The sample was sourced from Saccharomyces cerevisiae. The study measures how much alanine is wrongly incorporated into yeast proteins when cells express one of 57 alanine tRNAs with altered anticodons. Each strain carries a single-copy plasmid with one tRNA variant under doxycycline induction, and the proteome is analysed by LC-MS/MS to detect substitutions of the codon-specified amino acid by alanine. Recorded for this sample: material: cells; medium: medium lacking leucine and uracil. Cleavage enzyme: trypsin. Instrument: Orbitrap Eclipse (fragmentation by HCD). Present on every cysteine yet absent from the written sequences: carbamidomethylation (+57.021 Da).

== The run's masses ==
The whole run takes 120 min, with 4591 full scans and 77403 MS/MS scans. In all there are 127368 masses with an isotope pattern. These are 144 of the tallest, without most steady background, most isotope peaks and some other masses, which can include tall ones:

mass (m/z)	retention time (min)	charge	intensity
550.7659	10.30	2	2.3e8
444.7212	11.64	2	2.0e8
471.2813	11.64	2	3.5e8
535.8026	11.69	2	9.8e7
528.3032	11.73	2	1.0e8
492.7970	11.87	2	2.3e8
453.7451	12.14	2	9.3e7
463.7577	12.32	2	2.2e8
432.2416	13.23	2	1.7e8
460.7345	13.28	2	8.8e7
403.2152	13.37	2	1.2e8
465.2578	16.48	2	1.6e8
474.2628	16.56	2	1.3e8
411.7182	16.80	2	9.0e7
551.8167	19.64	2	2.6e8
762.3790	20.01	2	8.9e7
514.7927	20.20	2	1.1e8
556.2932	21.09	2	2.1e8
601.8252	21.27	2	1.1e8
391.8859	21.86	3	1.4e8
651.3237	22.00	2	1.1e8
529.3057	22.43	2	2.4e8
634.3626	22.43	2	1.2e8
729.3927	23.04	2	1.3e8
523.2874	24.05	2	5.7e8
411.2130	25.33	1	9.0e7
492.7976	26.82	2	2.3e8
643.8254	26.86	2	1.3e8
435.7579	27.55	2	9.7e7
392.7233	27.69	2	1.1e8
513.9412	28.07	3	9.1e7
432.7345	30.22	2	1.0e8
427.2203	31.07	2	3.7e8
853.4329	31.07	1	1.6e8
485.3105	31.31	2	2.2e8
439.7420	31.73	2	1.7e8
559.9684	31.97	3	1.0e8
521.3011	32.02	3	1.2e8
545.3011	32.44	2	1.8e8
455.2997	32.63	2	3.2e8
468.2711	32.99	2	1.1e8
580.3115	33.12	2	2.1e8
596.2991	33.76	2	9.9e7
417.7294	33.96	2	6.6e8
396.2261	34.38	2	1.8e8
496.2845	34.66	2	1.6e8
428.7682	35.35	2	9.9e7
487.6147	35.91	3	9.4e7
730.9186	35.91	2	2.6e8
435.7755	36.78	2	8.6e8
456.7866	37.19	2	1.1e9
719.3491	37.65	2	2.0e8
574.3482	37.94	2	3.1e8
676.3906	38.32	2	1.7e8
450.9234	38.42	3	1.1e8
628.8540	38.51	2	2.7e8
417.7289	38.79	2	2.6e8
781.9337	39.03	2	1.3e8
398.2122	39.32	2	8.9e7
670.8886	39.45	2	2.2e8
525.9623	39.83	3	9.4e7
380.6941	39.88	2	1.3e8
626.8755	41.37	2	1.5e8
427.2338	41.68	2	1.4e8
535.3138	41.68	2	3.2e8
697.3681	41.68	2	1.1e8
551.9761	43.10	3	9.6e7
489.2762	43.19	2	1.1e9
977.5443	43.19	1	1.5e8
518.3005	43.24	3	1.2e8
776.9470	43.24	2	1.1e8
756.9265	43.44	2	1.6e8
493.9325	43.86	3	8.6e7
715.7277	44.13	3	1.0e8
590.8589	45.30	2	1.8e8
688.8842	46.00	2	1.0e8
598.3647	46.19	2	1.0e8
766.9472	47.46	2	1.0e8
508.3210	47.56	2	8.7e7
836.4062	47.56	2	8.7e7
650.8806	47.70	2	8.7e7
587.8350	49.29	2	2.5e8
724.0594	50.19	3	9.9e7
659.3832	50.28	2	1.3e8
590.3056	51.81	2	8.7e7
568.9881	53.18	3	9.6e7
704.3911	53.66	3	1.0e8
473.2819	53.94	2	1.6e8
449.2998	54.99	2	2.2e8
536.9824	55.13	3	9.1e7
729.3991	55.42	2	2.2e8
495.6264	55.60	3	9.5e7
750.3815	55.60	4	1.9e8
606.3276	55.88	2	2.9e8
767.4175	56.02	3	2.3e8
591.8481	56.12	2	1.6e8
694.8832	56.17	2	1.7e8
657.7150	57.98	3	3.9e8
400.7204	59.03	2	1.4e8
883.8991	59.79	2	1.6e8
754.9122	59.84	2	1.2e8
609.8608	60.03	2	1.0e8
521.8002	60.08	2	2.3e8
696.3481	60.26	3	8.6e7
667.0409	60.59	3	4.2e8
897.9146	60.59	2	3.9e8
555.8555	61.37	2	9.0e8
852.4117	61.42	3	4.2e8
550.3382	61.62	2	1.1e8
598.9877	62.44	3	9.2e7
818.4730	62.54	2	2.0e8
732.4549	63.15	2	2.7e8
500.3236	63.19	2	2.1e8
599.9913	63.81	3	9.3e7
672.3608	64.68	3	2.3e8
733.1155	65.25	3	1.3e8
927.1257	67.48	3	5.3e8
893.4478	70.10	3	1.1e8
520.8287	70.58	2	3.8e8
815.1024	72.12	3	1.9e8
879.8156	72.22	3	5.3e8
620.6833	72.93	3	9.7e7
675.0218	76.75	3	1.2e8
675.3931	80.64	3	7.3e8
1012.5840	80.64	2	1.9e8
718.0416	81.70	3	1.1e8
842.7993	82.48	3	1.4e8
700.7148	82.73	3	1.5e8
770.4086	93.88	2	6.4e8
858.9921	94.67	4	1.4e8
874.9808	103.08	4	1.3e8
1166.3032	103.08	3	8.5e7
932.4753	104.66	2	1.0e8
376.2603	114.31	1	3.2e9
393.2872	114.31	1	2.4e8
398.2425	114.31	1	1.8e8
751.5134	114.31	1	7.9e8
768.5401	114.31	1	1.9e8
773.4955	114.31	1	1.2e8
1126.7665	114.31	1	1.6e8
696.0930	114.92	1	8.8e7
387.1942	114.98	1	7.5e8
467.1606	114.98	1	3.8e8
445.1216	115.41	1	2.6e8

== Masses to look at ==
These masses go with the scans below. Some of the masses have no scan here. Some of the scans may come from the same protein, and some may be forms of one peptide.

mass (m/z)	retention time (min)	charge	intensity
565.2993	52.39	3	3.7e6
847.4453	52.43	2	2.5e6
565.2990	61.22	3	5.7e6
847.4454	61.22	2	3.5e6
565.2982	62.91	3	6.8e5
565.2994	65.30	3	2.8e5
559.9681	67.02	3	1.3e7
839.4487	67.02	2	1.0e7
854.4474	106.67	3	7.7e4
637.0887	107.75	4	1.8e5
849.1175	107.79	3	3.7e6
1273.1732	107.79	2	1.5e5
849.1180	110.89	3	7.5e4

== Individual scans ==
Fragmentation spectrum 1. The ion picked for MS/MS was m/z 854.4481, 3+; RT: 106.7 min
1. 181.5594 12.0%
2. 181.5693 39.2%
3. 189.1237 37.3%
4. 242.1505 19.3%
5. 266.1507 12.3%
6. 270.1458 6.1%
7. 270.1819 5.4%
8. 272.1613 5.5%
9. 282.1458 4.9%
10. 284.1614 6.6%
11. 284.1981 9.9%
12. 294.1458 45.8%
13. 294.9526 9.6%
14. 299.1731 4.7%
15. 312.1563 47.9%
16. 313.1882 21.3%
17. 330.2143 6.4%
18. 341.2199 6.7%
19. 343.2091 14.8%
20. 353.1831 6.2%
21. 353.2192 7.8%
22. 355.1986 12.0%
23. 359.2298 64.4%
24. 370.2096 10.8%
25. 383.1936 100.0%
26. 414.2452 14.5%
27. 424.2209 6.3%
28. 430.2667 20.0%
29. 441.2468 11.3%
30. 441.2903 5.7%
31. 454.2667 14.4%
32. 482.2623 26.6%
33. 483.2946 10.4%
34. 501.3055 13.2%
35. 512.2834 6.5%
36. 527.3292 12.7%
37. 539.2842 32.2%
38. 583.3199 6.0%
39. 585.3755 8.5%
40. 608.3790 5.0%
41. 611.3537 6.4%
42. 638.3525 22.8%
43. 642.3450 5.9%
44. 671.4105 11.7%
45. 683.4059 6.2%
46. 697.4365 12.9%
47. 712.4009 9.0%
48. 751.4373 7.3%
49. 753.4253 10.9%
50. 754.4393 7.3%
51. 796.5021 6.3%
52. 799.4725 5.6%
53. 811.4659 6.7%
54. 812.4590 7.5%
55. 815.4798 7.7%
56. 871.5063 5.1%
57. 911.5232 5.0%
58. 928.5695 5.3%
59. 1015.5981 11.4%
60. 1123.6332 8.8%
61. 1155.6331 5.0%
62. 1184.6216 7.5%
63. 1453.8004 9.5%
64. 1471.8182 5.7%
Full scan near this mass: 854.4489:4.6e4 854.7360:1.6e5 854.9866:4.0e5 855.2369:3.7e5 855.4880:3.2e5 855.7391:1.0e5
Match: no peptide assigned

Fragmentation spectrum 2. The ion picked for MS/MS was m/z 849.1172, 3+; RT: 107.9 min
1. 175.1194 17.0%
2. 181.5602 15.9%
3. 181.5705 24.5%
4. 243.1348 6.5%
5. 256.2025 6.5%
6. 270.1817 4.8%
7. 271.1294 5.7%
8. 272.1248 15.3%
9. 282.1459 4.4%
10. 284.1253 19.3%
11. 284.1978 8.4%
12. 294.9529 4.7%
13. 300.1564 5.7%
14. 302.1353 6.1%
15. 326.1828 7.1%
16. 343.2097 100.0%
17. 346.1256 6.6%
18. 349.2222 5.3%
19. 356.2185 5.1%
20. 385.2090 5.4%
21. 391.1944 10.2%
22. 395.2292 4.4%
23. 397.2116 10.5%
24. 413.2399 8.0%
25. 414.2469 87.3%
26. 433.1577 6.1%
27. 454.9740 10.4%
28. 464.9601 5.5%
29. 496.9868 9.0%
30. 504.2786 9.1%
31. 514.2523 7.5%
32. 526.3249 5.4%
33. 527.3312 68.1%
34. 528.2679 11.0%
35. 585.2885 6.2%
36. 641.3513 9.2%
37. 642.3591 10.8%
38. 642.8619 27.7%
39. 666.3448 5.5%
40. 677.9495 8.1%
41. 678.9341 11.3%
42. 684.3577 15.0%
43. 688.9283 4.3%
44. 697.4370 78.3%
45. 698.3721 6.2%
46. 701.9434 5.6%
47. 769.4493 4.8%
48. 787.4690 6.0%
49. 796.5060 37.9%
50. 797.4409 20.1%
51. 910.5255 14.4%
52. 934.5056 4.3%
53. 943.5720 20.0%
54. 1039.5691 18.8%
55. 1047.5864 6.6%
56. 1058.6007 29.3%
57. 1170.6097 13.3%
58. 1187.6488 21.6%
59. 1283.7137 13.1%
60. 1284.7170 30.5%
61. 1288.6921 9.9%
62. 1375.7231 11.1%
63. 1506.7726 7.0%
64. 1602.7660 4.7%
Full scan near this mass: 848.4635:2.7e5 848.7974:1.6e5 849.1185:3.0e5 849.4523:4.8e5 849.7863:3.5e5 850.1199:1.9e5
Match: GVDLEK[Acetyl]LLEMSTEDFVK[Acetyl]LAPAR, probability 90%
Protein: Small ribosomal subunit protein uS19 (RPS15, Q01855)
Identified fragments:
y1 175.1194
internal LE 243.1348
internal K[Acetyl]L-CO 256.2025
internal VK[Acetyl] 270.1817
b3 272.1248
internal EK[Acetyl]-H2O 282.1459
internal K[Acetyl]L 284.1978
internal EK[Acetyl] 300.1564
y3-NH3 326.1828
y3 343.2097
internal TED 346.1256
y6++ 349.2222
internal LLE 356.2185
b4 385.2090
internal LEK[Acetyl]-H2O 395.2292
internal LEK[Acetyl] 413.2399
y4 414.2469
internal STED 433.1577
b5 514.2523
internal LEK[Acetyl]L 526.3249
y5 527.3312
internal DLEK[Acetyl] 528.2679
b6-H2O 666.3448
b6 684.3577
y6 697.4370
a7 769.4493
y7 796.5060
b7 797.4409
b8 910.5255
y8 943.5720
b9 1039.5691
y9 1058.6007
b10 1170.6097
y10 1187.6488
y11 1288.6921
y12 1375.7231
y13 1506.7726
b14 1602.7660

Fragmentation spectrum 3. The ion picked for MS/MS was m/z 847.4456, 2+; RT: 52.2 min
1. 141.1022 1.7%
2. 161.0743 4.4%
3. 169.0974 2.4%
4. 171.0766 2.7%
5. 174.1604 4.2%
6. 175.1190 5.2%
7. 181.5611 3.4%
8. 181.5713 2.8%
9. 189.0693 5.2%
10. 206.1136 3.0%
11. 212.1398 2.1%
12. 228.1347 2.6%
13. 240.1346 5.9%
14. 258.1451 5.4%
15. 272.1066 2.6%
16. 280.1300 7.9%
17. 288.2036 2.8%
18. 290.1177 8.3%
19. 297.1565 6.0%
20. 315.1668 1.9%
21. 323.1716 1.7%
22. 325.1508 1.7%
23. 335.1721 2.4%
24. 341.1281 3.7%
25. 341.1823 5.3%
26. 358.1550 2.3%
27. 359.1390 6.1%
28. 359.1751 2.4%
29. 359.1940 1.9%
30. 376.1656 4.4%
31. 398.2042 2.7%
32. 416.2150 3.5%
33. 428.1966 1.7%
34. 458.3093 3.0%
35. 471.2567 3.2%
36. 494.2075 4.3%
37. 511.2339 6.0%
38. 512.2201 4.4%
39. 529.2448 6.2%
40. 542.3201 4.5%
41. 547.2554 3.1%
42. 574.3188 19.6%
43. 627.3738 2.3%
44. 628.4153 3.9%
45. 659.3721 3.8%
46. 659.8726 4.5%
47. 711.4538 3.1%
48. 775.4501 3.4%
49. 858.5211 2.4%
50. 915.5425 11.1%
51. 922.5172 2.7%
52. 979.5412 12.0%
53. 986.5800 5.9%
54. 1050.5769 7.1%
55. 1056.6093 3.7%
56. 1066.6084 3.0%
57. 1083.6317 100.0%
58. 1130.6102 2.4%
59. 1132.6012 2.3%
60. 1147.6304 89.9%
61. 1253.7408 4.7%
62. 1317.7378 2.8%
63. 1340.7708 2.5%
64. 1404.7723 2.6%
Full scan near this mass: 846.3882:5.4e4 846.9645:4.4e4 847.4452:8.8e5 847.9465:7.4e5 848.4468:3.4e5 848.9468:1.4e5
Match: GMTSK[Acetyl]PAGFM[Oxidation]K[Acetyl]K[Acetyl]LR, probability 90%
Protein: Small ribosomal subunit protein uS19 (RPS15, Q01855)
Identified fragments:
internal PA-CO 141.1022
a2 161.0743
internal PA 169.0974
y1 175.1190
b2 189.0693
internal SK[Acetyl]-H2O 240.1346
internal SK[Acetyl] 258.1451
b3-H2O 272.1066
y2 288.2036
b3 290.1177
internal TSK[Acetyl]-H2O 341.1823
b4-H2O 359.1390
internal TSK[Acetyl] 359.1940
y3 458.3093
b5-H2O 529.2448
y9-CH4SO++ 542.3201
b5 547.2554
y9++ 574.3188
y10-CH4SO++ 627.3738
y4 628.4153
y10++ 659.3721
y10++ 13C 659.8726
y5-CH4SO 711.4538
y5 775.4501
y6-CH4SO 858.5211
y7-CH4SO 915.5425
y6 922.5172
y7 979.5412
y8-CH4SO 986.5800
y8 1050.5769
y9-CH4SO 1083.6317
y9-NH3 1130.6102
y9 1147.6304
y10-CH4SO 1253.7408
y10 1317.7378
y11-CH4SO 1340.7708
y11 1404.7723

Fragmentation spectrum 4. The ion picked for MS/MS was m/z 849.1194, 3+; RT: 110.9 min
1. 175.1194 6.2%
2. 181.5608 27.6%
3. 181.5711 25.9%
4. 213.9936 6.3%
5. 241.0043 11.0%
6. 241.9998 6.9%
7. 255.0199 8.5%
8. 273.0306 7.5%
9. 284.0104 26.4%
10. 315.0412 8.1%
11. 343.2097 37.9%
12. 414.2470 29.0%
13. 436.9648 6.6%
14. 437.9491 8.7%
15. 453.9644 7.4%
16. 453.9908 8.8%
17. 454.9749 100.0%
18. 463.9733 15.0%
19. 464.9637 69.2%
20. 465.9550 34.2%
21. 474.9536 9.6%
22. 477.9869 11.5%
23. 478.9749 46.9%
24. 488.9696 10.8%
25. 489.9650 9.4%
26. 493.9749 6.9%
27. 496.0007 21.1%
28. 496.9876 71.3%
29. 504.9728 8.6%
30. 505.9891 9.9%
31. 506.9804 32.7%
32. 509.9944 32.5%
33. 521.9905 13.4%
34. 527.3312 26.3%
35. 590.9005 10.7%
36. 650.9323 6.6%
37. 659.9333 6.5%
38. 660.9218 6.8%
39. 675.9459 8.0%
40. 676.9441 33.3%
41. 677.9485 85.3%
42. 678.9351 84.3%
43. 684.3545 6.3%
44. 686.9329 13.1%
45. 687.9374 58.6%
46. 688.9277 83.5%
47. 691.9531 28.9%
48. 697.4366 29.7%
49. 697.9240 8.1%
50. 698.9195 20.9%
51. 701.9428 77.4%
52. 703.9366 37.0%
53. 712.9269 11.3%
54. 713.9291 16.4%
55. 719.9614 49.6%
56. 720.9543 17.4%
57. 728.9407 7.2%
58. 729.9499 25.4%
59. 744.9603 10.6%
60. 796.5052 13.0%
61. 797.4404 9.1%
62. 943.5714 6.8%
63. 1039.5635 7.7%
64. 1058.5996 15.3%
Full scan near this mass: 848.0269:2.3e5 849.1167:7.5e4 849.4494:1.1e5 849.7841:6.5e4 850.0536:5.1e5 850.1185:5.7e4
Match: GVDLEK[Acetyl]LLEMSTEDFVK[Acetyl]LAPAR, probability 40%; or something else, probability 60%
Protein: Small ribosomal subunit protein uS19 (RPS15, Q01855), if the peptide is right
Identified fragments:
y1 175.1194
y3 343.2097
y4 414.2470
y5 527.3312
b6 684.3545
y6 697.4366
y7 796.5052
b7 797.4404
y8 943.5714
b9 1039.5635
y9 1058.5996

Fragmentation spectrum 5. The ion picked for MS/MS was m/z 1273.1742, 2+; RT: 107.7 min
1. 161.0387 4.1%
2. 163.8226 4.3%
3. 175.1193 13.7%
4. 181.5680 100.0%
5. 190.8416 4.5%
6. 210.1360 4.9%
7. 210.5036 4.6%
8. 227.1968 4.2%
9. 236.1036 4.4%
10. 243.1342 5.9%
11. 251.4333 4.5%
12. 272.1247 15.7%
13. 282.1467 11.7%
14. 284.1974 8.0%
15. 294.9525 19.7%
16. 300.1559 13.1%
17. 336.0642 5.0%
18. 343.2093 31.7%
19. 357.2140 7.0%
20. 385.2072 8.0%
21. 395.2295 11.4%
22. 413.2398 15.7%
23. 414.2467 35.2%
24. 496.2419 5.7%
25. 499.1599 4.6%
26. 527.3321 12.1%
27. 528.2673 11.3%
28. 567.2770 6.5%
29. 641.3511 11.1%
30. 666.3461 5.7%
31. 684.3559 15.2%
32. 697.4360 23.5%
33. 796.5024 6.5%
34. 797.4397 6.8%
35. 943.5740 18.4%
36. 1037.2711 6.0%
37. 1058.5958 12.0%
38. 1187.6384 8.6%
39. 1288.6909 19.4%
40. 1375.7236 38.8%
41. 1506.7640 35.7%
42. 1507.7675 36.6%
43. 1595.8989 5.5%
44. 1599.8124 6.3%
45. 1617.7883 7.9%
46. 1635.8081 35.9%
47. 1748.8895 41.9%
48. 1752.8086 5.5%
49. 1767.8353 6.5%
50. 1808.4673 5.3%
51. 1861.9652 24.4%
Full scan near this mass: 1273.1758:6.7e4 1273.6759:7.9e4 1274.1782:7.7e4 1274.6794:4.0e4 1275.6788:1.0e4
The same neutral mass as scan 2, at another charge and at about the same time. The peaks in common include scan 2's y6, y7, y8, y9, y10, y11, y12 and y13.
Match: GVDLEK[Acetyl]LLEMSTEDFVK[Acetyl]LAPAR, probability 90%
Protein: Small ribosomal subunit protein uS19 (RPS15, Q01855)
Identified fragments:
y1 175.1193
internal LE 243.1342
b3 272.1247
internal EK[Acetyl]-H2O 282.1467
internal K[Acetyl]L 284.1974
internal EK[Acetyl] 300.1559
y3 343.2093
a4 357.2140
b4 385.2072
internal LEK[Acetyl]-H2O 395.2295
internal LEK[Acetyl] 413.2398
y4 414.2467
b5-H2O 496.2419
y5 527.3321
internal DLEK[Acetyl] 528.2673
b6-H2O 666.3461
b6 684.3559
y6 697.4360
y7 796.5024
b7 797.4397
y8 943.5740
y9 1058.5958
y10 1187.6384
y11 1288.6909
y12 1375.7236
y13 1506.7640
y13 13C 1507.7675
y14-H2O 1617.7883
y14 1635.8081
y15 1748.8895
y16 1861.9652

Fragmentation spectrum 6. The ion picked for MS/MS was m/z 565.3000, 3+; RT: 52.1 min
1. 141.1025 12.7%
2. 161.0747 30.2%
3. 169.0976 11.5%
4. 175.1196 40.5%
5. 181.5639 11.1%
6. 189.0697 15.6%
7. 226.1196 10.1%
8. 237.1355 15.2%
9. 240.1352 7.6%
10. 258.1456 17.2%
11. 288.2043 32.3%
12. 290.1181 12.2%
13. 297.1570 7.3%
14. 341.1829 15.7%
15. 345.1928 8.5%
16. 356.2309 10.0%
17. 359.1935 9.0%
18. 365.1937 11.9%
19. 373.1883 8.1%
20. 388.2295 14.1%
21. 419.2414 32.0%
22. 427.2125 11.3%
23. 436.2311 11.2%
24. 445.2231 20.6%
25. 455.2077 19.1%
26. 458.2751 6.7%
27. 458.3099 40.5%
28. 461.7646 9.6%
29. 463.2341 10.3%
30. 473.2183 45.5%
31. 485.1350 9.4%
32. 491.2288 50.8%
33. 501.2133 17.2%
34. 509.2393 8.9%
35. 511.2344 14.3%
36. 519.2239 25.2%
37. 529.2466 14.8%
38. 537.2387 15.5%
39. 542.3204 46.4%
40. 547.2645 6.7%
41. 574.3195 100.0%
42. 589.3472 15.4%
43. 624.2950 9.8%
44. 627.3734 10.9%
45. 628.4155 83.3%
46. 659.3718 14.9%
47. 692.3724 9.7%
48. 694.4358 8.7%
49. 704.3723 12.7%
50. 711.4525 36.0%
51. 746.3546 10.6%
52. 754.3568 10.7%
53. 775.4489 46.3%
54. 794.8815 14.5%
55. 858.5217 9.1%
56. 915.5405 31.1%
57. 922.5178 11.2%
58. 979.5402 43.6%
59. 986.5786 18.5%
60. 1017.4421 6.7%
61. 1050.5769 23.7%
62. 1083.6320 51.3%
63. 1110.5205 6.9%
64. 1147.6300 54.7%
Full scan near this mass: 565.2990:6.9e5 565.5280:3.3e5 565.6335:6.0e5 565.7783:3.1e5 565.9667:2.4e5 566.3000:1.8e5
Same neutral mass as scan 3, in a different charge state and at about the same time. Shared peaks include that scan's y4, y5, y6, y7, y8, y9, y9++ and y10++.
Match: GMTSK[Acetyl]PAGFM[Oxidation]K[Acetyl]K[Acetyl]LR, probability 90%
Protein: Small ribosomal subunit protein uS19 (RPS15, Q01855)
Identified fragments:
internal PA-CO 141.1025
a2 161.0747
internal PA 169.0976
y1 175.1196
b2 189.0697
internal PAG 226.1196
internal SK[Acetyl]-H2O 240.1352
internal SK[Acetyl] 258.1456
y2 288.2043
b3 290.1181
internal TSK[Acetyl]-H2O 341.1829
y5-CH4SO++ 356.2309
internal TSK[Acetyl] 359.1935
internal PAGF 373.1883
y5++ 388.2295
y3 458.3099
y6++ 461.7646
b5-H2O 529.2466
y9-CH4SO++ 542.3204
y9++ 574.3195
y10-CH4SO++ 627.3734
y4 628.4155
y10++ 659.3718
y5-CH4SO 711.4525
b8-H2O 754.3568
y5 775.4489
y6-CH4SO 858.5217
y7-CH4SO 915.5405
y6 922.5178
y7 979.5402
y8-CH4SO 986.5786
y8 1050.5769
y9-CH4SO 1083.6320
y9 1147.6300

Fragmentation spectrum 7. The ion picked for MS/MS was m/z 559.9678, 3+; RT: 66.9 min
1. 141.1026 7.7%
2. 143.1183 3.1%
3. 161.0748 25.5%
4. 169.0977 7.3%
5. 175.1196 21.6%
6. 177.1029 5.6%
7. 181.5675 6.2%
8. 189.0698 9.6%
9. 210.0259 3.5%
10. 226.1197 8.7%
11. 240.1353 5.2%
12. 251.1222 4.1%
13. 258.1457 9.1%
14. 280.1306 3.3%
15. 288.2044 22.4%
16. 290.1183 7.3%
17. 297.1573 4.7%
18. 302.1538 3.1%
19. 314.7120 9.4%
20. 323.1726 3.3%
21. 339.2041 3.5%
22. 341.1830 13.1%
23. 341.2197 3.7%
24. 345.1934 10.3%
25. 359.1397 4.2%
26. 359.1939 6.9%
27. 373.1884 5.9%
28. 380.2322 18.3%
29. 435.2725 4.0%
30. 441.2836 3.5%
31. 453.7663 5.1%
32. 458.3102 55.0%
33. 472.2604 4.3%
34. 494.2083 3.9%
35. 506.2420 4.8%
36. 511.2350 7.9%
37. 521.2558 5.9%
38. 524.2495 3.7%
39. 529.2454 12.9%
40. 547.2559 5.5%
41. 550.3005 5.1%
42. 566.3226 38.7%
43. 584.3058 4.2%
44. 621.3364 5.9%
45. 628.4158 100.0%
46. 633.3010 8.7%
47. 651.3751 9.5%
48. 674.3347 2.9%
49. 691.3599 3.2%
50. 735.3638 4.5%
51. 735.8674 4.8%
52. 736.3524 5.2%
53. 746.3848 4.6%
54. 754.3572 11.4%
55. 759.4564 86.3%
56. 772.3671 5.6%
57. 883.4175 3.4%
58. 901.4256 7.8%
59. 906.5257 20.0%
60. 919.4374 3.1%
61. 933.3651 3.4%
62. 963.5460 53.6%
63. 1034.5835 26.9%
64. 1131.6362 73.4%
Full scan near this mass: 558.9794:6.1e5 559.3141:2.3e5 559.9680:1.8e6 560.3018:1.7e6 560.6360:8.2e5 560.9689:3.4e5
Compared with scan 3, this peptide measures about 16.00 Da lighter. Shared peaks include scan 3's b2, b3, b5, y1, y2, y3 and y4. Moved by the same mass: scan 3's y5 to 759.4564, y6 to 906.5257, y7 to 963.5460, y8 to 1034.5835, y9 to 1131.6362.
Match: GMTSK[Acetyl]PAGFMK[Acetyl]K[Acetyl]LR, probability 90%
Protein: Small ribosomal subunit protein uS19 (RPS15, Q01855)
Identified fragments:
internal PA-CO 141.1026
imm(K(ac)) 143.1183
a2 161.0748
internal PA 169.0977
y1 175.1196
b2 189.0698
internal PAG 226.1197
internal SK[Acetyl]-H2O 240.1353
internal SK[Acetyl] 258.1457
y2 288.2044
b3 290.1183
internal MK[Acetyl] 302.1538
y4++ 314.7120
internal K[Acetyl]PA 339.2041
internal TSK[Acetyl]-H2O 341.1830
internal K[Acetyl]K[Acetyl] 341.2197
b4-H2O 359.1397
internal TSK[Acetyl] 359.1939
internal PAGF 373.1884
y5++ 380.2322
y3-NH3 441.2836
y6++ 453.7663
y3 458.3102
internal MK[Acetyl]K[Acetyl] 472.2604
internal GFMK[Acetyl] 506.2420
b5-H2O 529.2454
b5 547.2559
y9++ 566.3226
y4 628.4158
y10++ 651.3751
internal PAGFMK[Acetyl] 674.3347
b8-H2O 754.3572
y5 759.4564
b8 772.3671
b9-H2O 901.4256
y6 906.5257
b9 919.4374
y7 963.5460
y8 1034.5835
y9 1131.6362

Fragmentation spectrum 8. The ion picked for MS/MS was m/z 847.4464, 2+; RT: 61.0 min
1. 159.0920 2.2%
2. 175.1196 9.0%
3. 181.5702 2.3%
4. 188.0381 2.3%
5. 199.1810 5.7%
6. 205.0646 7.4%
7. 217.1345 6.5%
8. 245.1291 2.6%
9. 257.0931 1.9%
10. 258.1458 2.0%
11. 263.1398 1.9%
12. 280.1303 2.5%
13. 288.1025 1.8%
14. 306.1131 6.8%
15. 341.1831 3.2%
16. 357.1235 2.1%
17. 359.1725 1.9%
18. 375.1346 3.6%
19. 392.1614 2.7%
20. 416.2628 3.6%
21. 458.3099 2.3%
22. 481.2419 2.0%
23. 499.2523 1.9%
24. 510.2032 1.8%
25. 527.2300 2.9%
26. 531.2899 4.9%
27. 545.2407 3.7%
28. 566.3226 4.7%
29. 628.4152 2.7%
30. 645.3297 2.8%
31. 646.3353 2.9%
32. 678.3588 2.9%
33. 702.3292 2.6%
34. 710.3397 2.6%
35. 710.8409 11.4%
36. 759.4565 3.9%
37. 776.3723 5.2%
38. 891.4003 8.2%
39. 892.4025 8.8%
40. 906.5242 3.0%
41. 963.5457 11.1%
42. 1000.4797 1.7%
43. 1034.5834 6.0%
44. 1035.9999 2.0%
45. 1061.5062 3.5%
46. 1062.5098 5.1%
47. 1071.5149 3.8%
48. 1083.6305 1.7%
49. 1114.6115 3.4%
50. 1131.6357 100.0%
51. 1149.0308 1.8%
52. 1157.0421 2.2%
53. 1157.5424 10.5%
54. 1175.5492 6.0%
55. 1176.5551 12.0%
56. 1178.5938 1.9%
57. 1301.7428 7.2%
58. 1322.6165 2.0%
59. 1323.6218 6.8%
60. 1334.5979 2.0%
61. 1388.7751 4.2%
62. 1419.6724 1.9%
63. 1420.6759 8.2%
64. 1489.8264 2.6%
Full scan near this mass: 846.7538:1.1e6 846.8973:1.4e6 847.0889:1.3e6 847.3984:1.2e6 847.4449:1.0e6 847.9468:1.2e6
The same neutral mass as scan 6, at another charge, but 9 min later. A modification may sit on another residue here, which would move the fragments between the two sites. Shared peaks include that scan's y1, y3 and y4.
Match: GM[Oxidation]TSK[Acetyl]PAGFMK[Acetyl]K[Acetyl]LR, probability 90%
Protein: Small ribosomal subunit protein uS19 (RPS15, Q01855)
Identified fragments:
y1 175.1196
b2 205.0646
internal SK[Acetyl] 258.1458
b3-H2O 288.1025
b3 306.1131
b4-H2O 375.1346
y3 458.3099
b5-CH4SO 499.2523
b5-H2O 545.2407
y9++ 566.3226
y4 628.4152
y5 759.4565
y6 906.5242
y7 963.5457
y8 1034.5834
y9-NH3 1114.6115
y9 1131.6357
y10 1301.7428
y11 1388.7751
y12 1489.8264

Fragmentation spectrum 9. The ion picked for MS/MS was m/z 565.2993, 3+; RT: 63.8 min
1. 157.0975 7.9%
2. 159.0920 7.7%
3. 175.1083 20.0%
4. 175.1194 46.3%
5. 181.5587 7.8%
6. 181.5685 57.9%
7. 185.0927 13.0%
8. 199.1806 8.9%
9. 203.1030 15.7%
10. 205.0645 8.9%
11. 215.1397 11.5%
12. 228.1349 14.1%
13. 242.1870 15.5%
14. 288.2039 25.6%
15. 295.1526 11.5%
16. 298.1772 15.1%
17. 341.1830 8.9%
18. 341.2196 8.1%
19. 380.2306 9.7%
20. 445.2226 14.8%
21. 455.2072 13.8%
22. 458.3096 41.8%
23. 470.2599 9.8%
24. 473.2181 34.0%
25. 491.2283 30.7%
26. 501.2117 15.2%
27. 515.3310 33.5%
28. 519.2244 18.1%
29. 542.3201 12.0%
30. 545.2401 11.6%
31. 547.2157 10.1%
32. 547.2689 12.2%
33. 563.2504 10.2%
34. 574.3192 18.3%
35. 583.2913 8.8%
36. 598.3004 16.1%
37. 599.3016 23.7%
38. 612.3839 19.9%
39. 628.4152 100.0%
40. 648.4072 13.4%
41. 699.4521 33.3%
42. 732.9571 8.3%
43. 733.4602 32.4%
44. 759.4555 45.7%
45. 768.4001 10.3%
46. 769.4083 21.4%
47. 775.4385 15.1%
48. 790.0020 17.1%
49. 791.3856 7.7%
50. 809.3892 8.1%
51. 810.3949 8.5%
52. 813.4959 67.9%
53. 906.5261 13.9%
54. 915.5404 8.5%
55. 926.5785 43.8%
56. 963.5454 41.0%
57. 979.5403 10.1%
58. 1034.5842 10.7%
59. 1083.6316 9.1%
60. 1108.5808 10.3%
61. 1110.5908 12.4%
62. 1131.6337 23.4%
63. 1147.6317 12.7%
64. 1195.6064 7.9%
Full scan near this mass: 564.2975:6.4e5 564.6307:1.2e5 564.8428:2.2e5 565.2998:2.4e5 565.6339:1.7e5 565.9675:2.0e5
The same neutral mass as scan 3, in a different charge state, but 12 min later. A modification may sit on another residue here, which would move the fragments between the two sites. Recurring here: that scan's y1, y2, y3 and y4.
Match: GM[Oxidation]TSK[Acetyl]PAGFMK[Acetyl]K[Acetyl]LR, probability 90%
Protein: Small ribosomal subunit protein uS19 (RPS15, Q01855)
Identified fragments:
y1 175.1194
b2 205.0645
y2 288.2039
y5++ 380.2306
y3 458.3096
b5-H2O 545.2401
b5 563.2504
y4 628.4152
y5 759.4555
y6 906.5261
y7 963.5454
y8 1034.5842
y9 1131.6337

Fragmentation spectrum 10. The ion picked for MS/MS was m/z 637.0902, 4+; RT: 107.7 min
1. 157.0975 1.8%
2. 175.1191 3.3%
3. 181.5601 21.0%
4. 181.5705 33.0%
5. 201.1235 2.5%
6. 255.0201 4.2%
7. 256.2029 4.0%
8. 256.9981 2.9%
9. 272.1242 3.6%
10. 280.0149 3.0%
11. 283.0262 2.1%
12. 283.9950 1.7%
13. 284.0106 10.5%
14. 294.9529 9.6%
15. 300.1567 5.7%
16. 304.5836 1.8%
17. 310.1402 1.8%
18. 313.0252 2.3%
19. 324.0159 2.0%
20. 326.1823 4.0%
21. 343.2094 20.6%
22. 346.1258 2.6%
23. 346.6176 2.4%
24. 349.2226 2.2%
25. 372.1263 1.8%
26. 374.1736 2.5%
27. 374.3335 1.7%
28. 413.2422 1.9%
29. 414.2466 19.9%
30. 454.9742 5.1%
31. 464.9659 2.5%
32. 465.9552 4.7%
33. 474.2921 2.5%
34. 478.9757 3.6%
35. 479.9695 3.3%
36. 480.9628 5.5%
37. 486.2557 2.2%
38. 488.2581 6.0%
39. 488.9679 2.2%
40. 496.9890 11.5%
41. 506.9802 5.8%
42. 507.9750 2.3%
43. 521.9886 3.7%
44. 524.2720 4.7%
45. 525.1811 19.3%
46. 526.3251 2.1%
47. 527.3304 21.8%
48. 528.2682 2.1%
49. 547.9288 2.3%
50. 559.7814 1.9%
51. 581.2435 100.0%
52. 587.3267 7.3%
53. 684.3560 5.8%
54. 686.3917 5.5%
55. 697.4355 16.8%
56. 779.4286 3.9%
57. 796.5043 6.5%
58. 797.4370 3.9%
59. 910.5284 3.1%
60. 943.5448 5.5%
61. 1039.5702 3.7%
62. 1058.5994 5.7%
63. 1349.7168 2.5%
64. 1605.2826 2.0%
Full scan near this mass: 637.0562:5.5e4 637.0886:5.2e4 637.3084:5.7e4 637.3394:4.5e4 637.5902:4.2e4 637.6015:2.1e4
Same neutral mass as scan 2, at another charge and at about the same time. The peaks in common include scan 2's y1, y3, y4, y5, y6, y6++, y7 and y9.
Match: GVDLEK[Acetyl]LLEMSTEDFVK[Acetyl]LAPAR, probability 85%; or something else, probability 15%
Protein: Small ribosomal subunit protein uS19 (RPS15, Q01855)
Identified fragments:
b2 157.0975
y1 175.1191
b3 272.1242
y3-NH3 326.1823
y3 343.2094
internal TED 346.1258
y6++ 349.2226
internal LEM 374.1736
internal LEK[Acetyl] 413.2422
y4 414.2466
internal LEK[Acetyl]L 526.3251
y5 527.3304
internal DLEK[Acetyl] 528.2682
b6 684.3560
y6 697.4355
b7-H2O 779.4286
y7 796.5043
b7 797.4370
b8 910.5284
b9 1039.5702
y9 1058.5994

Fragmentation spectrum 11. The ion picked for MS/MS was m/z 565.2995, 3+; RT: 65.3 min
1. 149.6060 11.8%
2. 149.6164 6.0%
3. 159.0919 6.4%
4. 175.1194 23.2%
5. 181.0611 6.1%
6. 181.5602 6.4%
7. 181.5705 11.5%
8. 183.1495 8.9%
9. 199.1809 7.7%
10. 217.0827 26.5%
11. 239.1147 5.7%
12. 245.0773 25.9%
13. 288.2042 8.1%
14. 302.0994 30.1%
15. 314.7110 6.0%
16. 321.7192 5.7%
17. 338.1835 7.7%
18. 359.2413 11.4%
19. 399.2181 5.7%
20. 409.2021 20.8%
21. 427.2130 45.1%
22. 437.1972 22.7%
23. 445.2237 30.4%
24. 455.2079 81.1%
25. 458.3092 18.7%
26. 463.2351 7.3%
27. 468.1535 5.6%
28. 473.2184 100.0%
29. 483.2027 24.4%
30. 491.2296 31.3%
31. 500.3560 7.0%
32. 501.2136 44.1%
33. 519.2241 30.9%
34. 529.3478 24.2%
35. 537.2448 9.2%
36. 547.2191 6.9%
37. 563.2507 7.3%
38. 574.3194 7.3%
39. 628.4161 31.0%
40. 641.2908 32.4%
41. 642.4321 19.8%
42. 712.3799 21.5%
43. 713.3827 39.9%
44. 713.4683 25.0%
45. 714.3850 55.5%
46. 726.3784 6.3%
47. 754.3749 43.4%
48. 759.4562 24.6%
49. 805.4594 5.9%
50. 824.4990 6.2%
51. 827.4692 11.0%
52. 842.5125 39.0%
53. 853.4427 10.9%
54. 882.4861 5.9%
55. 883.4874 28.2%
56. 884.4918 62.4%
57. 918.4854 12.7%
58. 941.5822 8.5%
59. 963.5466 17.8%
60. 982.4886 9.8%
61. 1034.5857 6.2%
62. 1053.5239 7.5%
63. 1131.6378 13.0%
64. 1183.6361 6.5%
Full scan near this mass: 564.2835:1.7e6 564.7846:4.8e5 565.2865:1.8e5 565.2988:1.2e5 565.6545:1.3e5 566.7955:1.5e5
Match: GM[Oxidation]TSK[Acetyl]PAGFMK[Acetyl]K[Acetyl]LR, probability 40%; or something else, probability 60%
Protein: Small ribosomal subunit protein uS19 (RPS15, Q01855), if the peptide is right
Identified fragments:
y1 175.1194
y2 288.2042
y4++ 314.7110
y3 458.3092
b5 563.2507
y4 628.4161
y5 759.4562
y7 963.5466
y8 1034.5857
y9 1131.6378

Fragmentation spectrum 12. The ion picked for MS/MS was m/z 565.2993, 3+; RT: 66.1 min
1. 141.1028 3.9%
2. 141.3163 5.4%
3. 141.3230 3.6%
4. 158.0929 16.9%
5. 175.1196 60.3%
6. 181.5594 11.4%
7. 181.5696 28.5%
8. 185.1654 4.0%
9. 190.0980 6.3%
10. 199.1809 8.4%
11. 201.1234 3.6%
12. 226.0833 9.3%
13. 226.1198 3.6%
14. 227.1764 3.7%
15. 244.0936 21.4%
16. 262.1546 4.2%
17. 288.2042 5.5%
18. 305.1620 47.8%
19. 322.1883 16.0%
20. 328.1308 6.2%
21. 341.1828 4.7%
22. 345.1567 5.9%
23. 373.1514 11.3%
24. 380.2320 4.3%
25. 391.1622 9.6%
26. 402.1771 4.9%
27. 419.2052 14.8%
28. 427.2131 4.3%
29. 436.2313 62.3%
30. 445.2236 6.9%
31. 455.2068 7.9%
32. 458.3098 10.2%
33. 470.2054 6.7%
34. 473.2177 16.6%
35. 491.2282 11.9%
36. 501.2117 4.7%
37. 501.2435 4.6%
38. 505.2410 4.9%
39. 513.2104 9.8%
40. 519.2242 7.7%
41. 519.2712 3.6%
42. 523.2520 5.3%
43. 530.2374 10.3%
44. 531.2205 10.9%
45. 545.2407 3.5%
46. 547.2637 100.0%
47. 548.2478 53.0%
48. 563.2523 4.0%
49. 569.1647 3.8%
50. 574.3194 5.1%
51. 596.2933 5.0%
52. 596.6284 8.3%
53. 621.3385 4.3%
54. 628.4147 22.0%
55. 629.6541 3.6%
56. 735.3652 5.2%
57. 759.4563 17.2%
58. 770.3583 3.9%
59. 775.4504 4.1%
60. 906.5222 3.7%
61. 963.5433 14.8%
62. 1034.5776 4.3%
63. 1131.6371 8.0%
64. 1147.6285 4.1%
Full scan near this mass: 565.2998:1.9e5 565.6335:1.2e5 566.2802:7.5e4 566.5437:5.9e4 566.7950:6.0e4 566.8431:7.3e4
Match: GM[Oxidation]TSK[Acetyl]PAGFMK[Acetyl]K[Acetyl]LR, probability 40%; or something else, probability 60%
Protein: Small ribosomal subunit protein uS19 (RPS15, Q01855), if the peptide is right
Identified fragments:
y1-NH3 158.0929
y1 175.1196
internal PAG 226.1198
y2 288.2042
y5++ 380.2320
y3 458.3098
b5-H2O 545.2407
b5 563.2523
y4 628.4147
y5 759.4563
b8-H2O 770.3583
y6 906.5222
y7 963.5433
y8 1034.5776
y9 1131.6371

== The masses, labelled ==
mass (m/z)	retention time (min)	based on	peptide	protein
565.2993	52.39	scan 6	GMTSK[Acetyl]PAGFM[Oxidation]K[Acetyl]K[Acetyl]LR	RPS15
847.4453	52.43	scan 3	GMTSK[Acetyl]PAGFM[Oxidation]K[Acetyl]K[Acetyl]LR	RPS15
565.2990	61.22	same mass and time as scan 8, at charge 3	GM[Oxidation]TSK[Acetyl]PAGFMK[Acetyl]K[Acetyl]LR	RPS15
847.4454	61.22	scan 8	GM[Oxidation]TSK[Acetyl]PAGFMK[Acetyl]K[Acetyl]LR	RPS15
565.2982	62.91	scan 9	GM[Oxidation]TSK[Acetyl]PAGFMK[Acetyl]K[Acetyl]LR	RPS15
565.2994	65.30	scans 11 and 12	GM[Oxidation]TSK[Acetyl]PAGFMK[Acetyl]K[Acetyl]LR (only a guess)	RPS15, if the peptide is right
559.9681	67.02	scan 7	GMTSK[Acetyl]PAGFMK[Acetyl]K[Acetyl]LR	RPS15
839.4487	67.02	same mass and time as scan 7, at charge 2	GMTSK[Acetyl]PAGFMK[Acetyl]K[Acetyl]LR	RPS15
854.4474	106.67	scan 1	unlabelled	-
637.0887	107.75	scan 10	GVDLEK[Acetyl]LLEMSTEDFVK[Acetyl]LAPAR	RPS15
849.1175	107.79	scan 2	GVDLEK[Acetyl]LLEMSTEDFVK[Acetyl]LAPAR	RPS15
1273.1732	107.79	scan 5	GVDLEK[Acetyl]LLEMSTEDFVK[Acetyl]LAPAR	RPS15
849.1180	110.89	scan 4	GVDLEK[Acetyl]LLEMSTEDFVK[Acetyl]LAPAR (only a guess)	RPS15, if the peptide is right

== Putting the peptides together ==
- Scans 2, 3, 5, 6, 7, 8, 9 and 10: 2 peptides of Small ribosomal subunit protein uS19 (RPS15, Q01855). These scans cover residues 19-40 and 48-61 of its 142 residues. Scans 4, 11 and 12 may belong here too.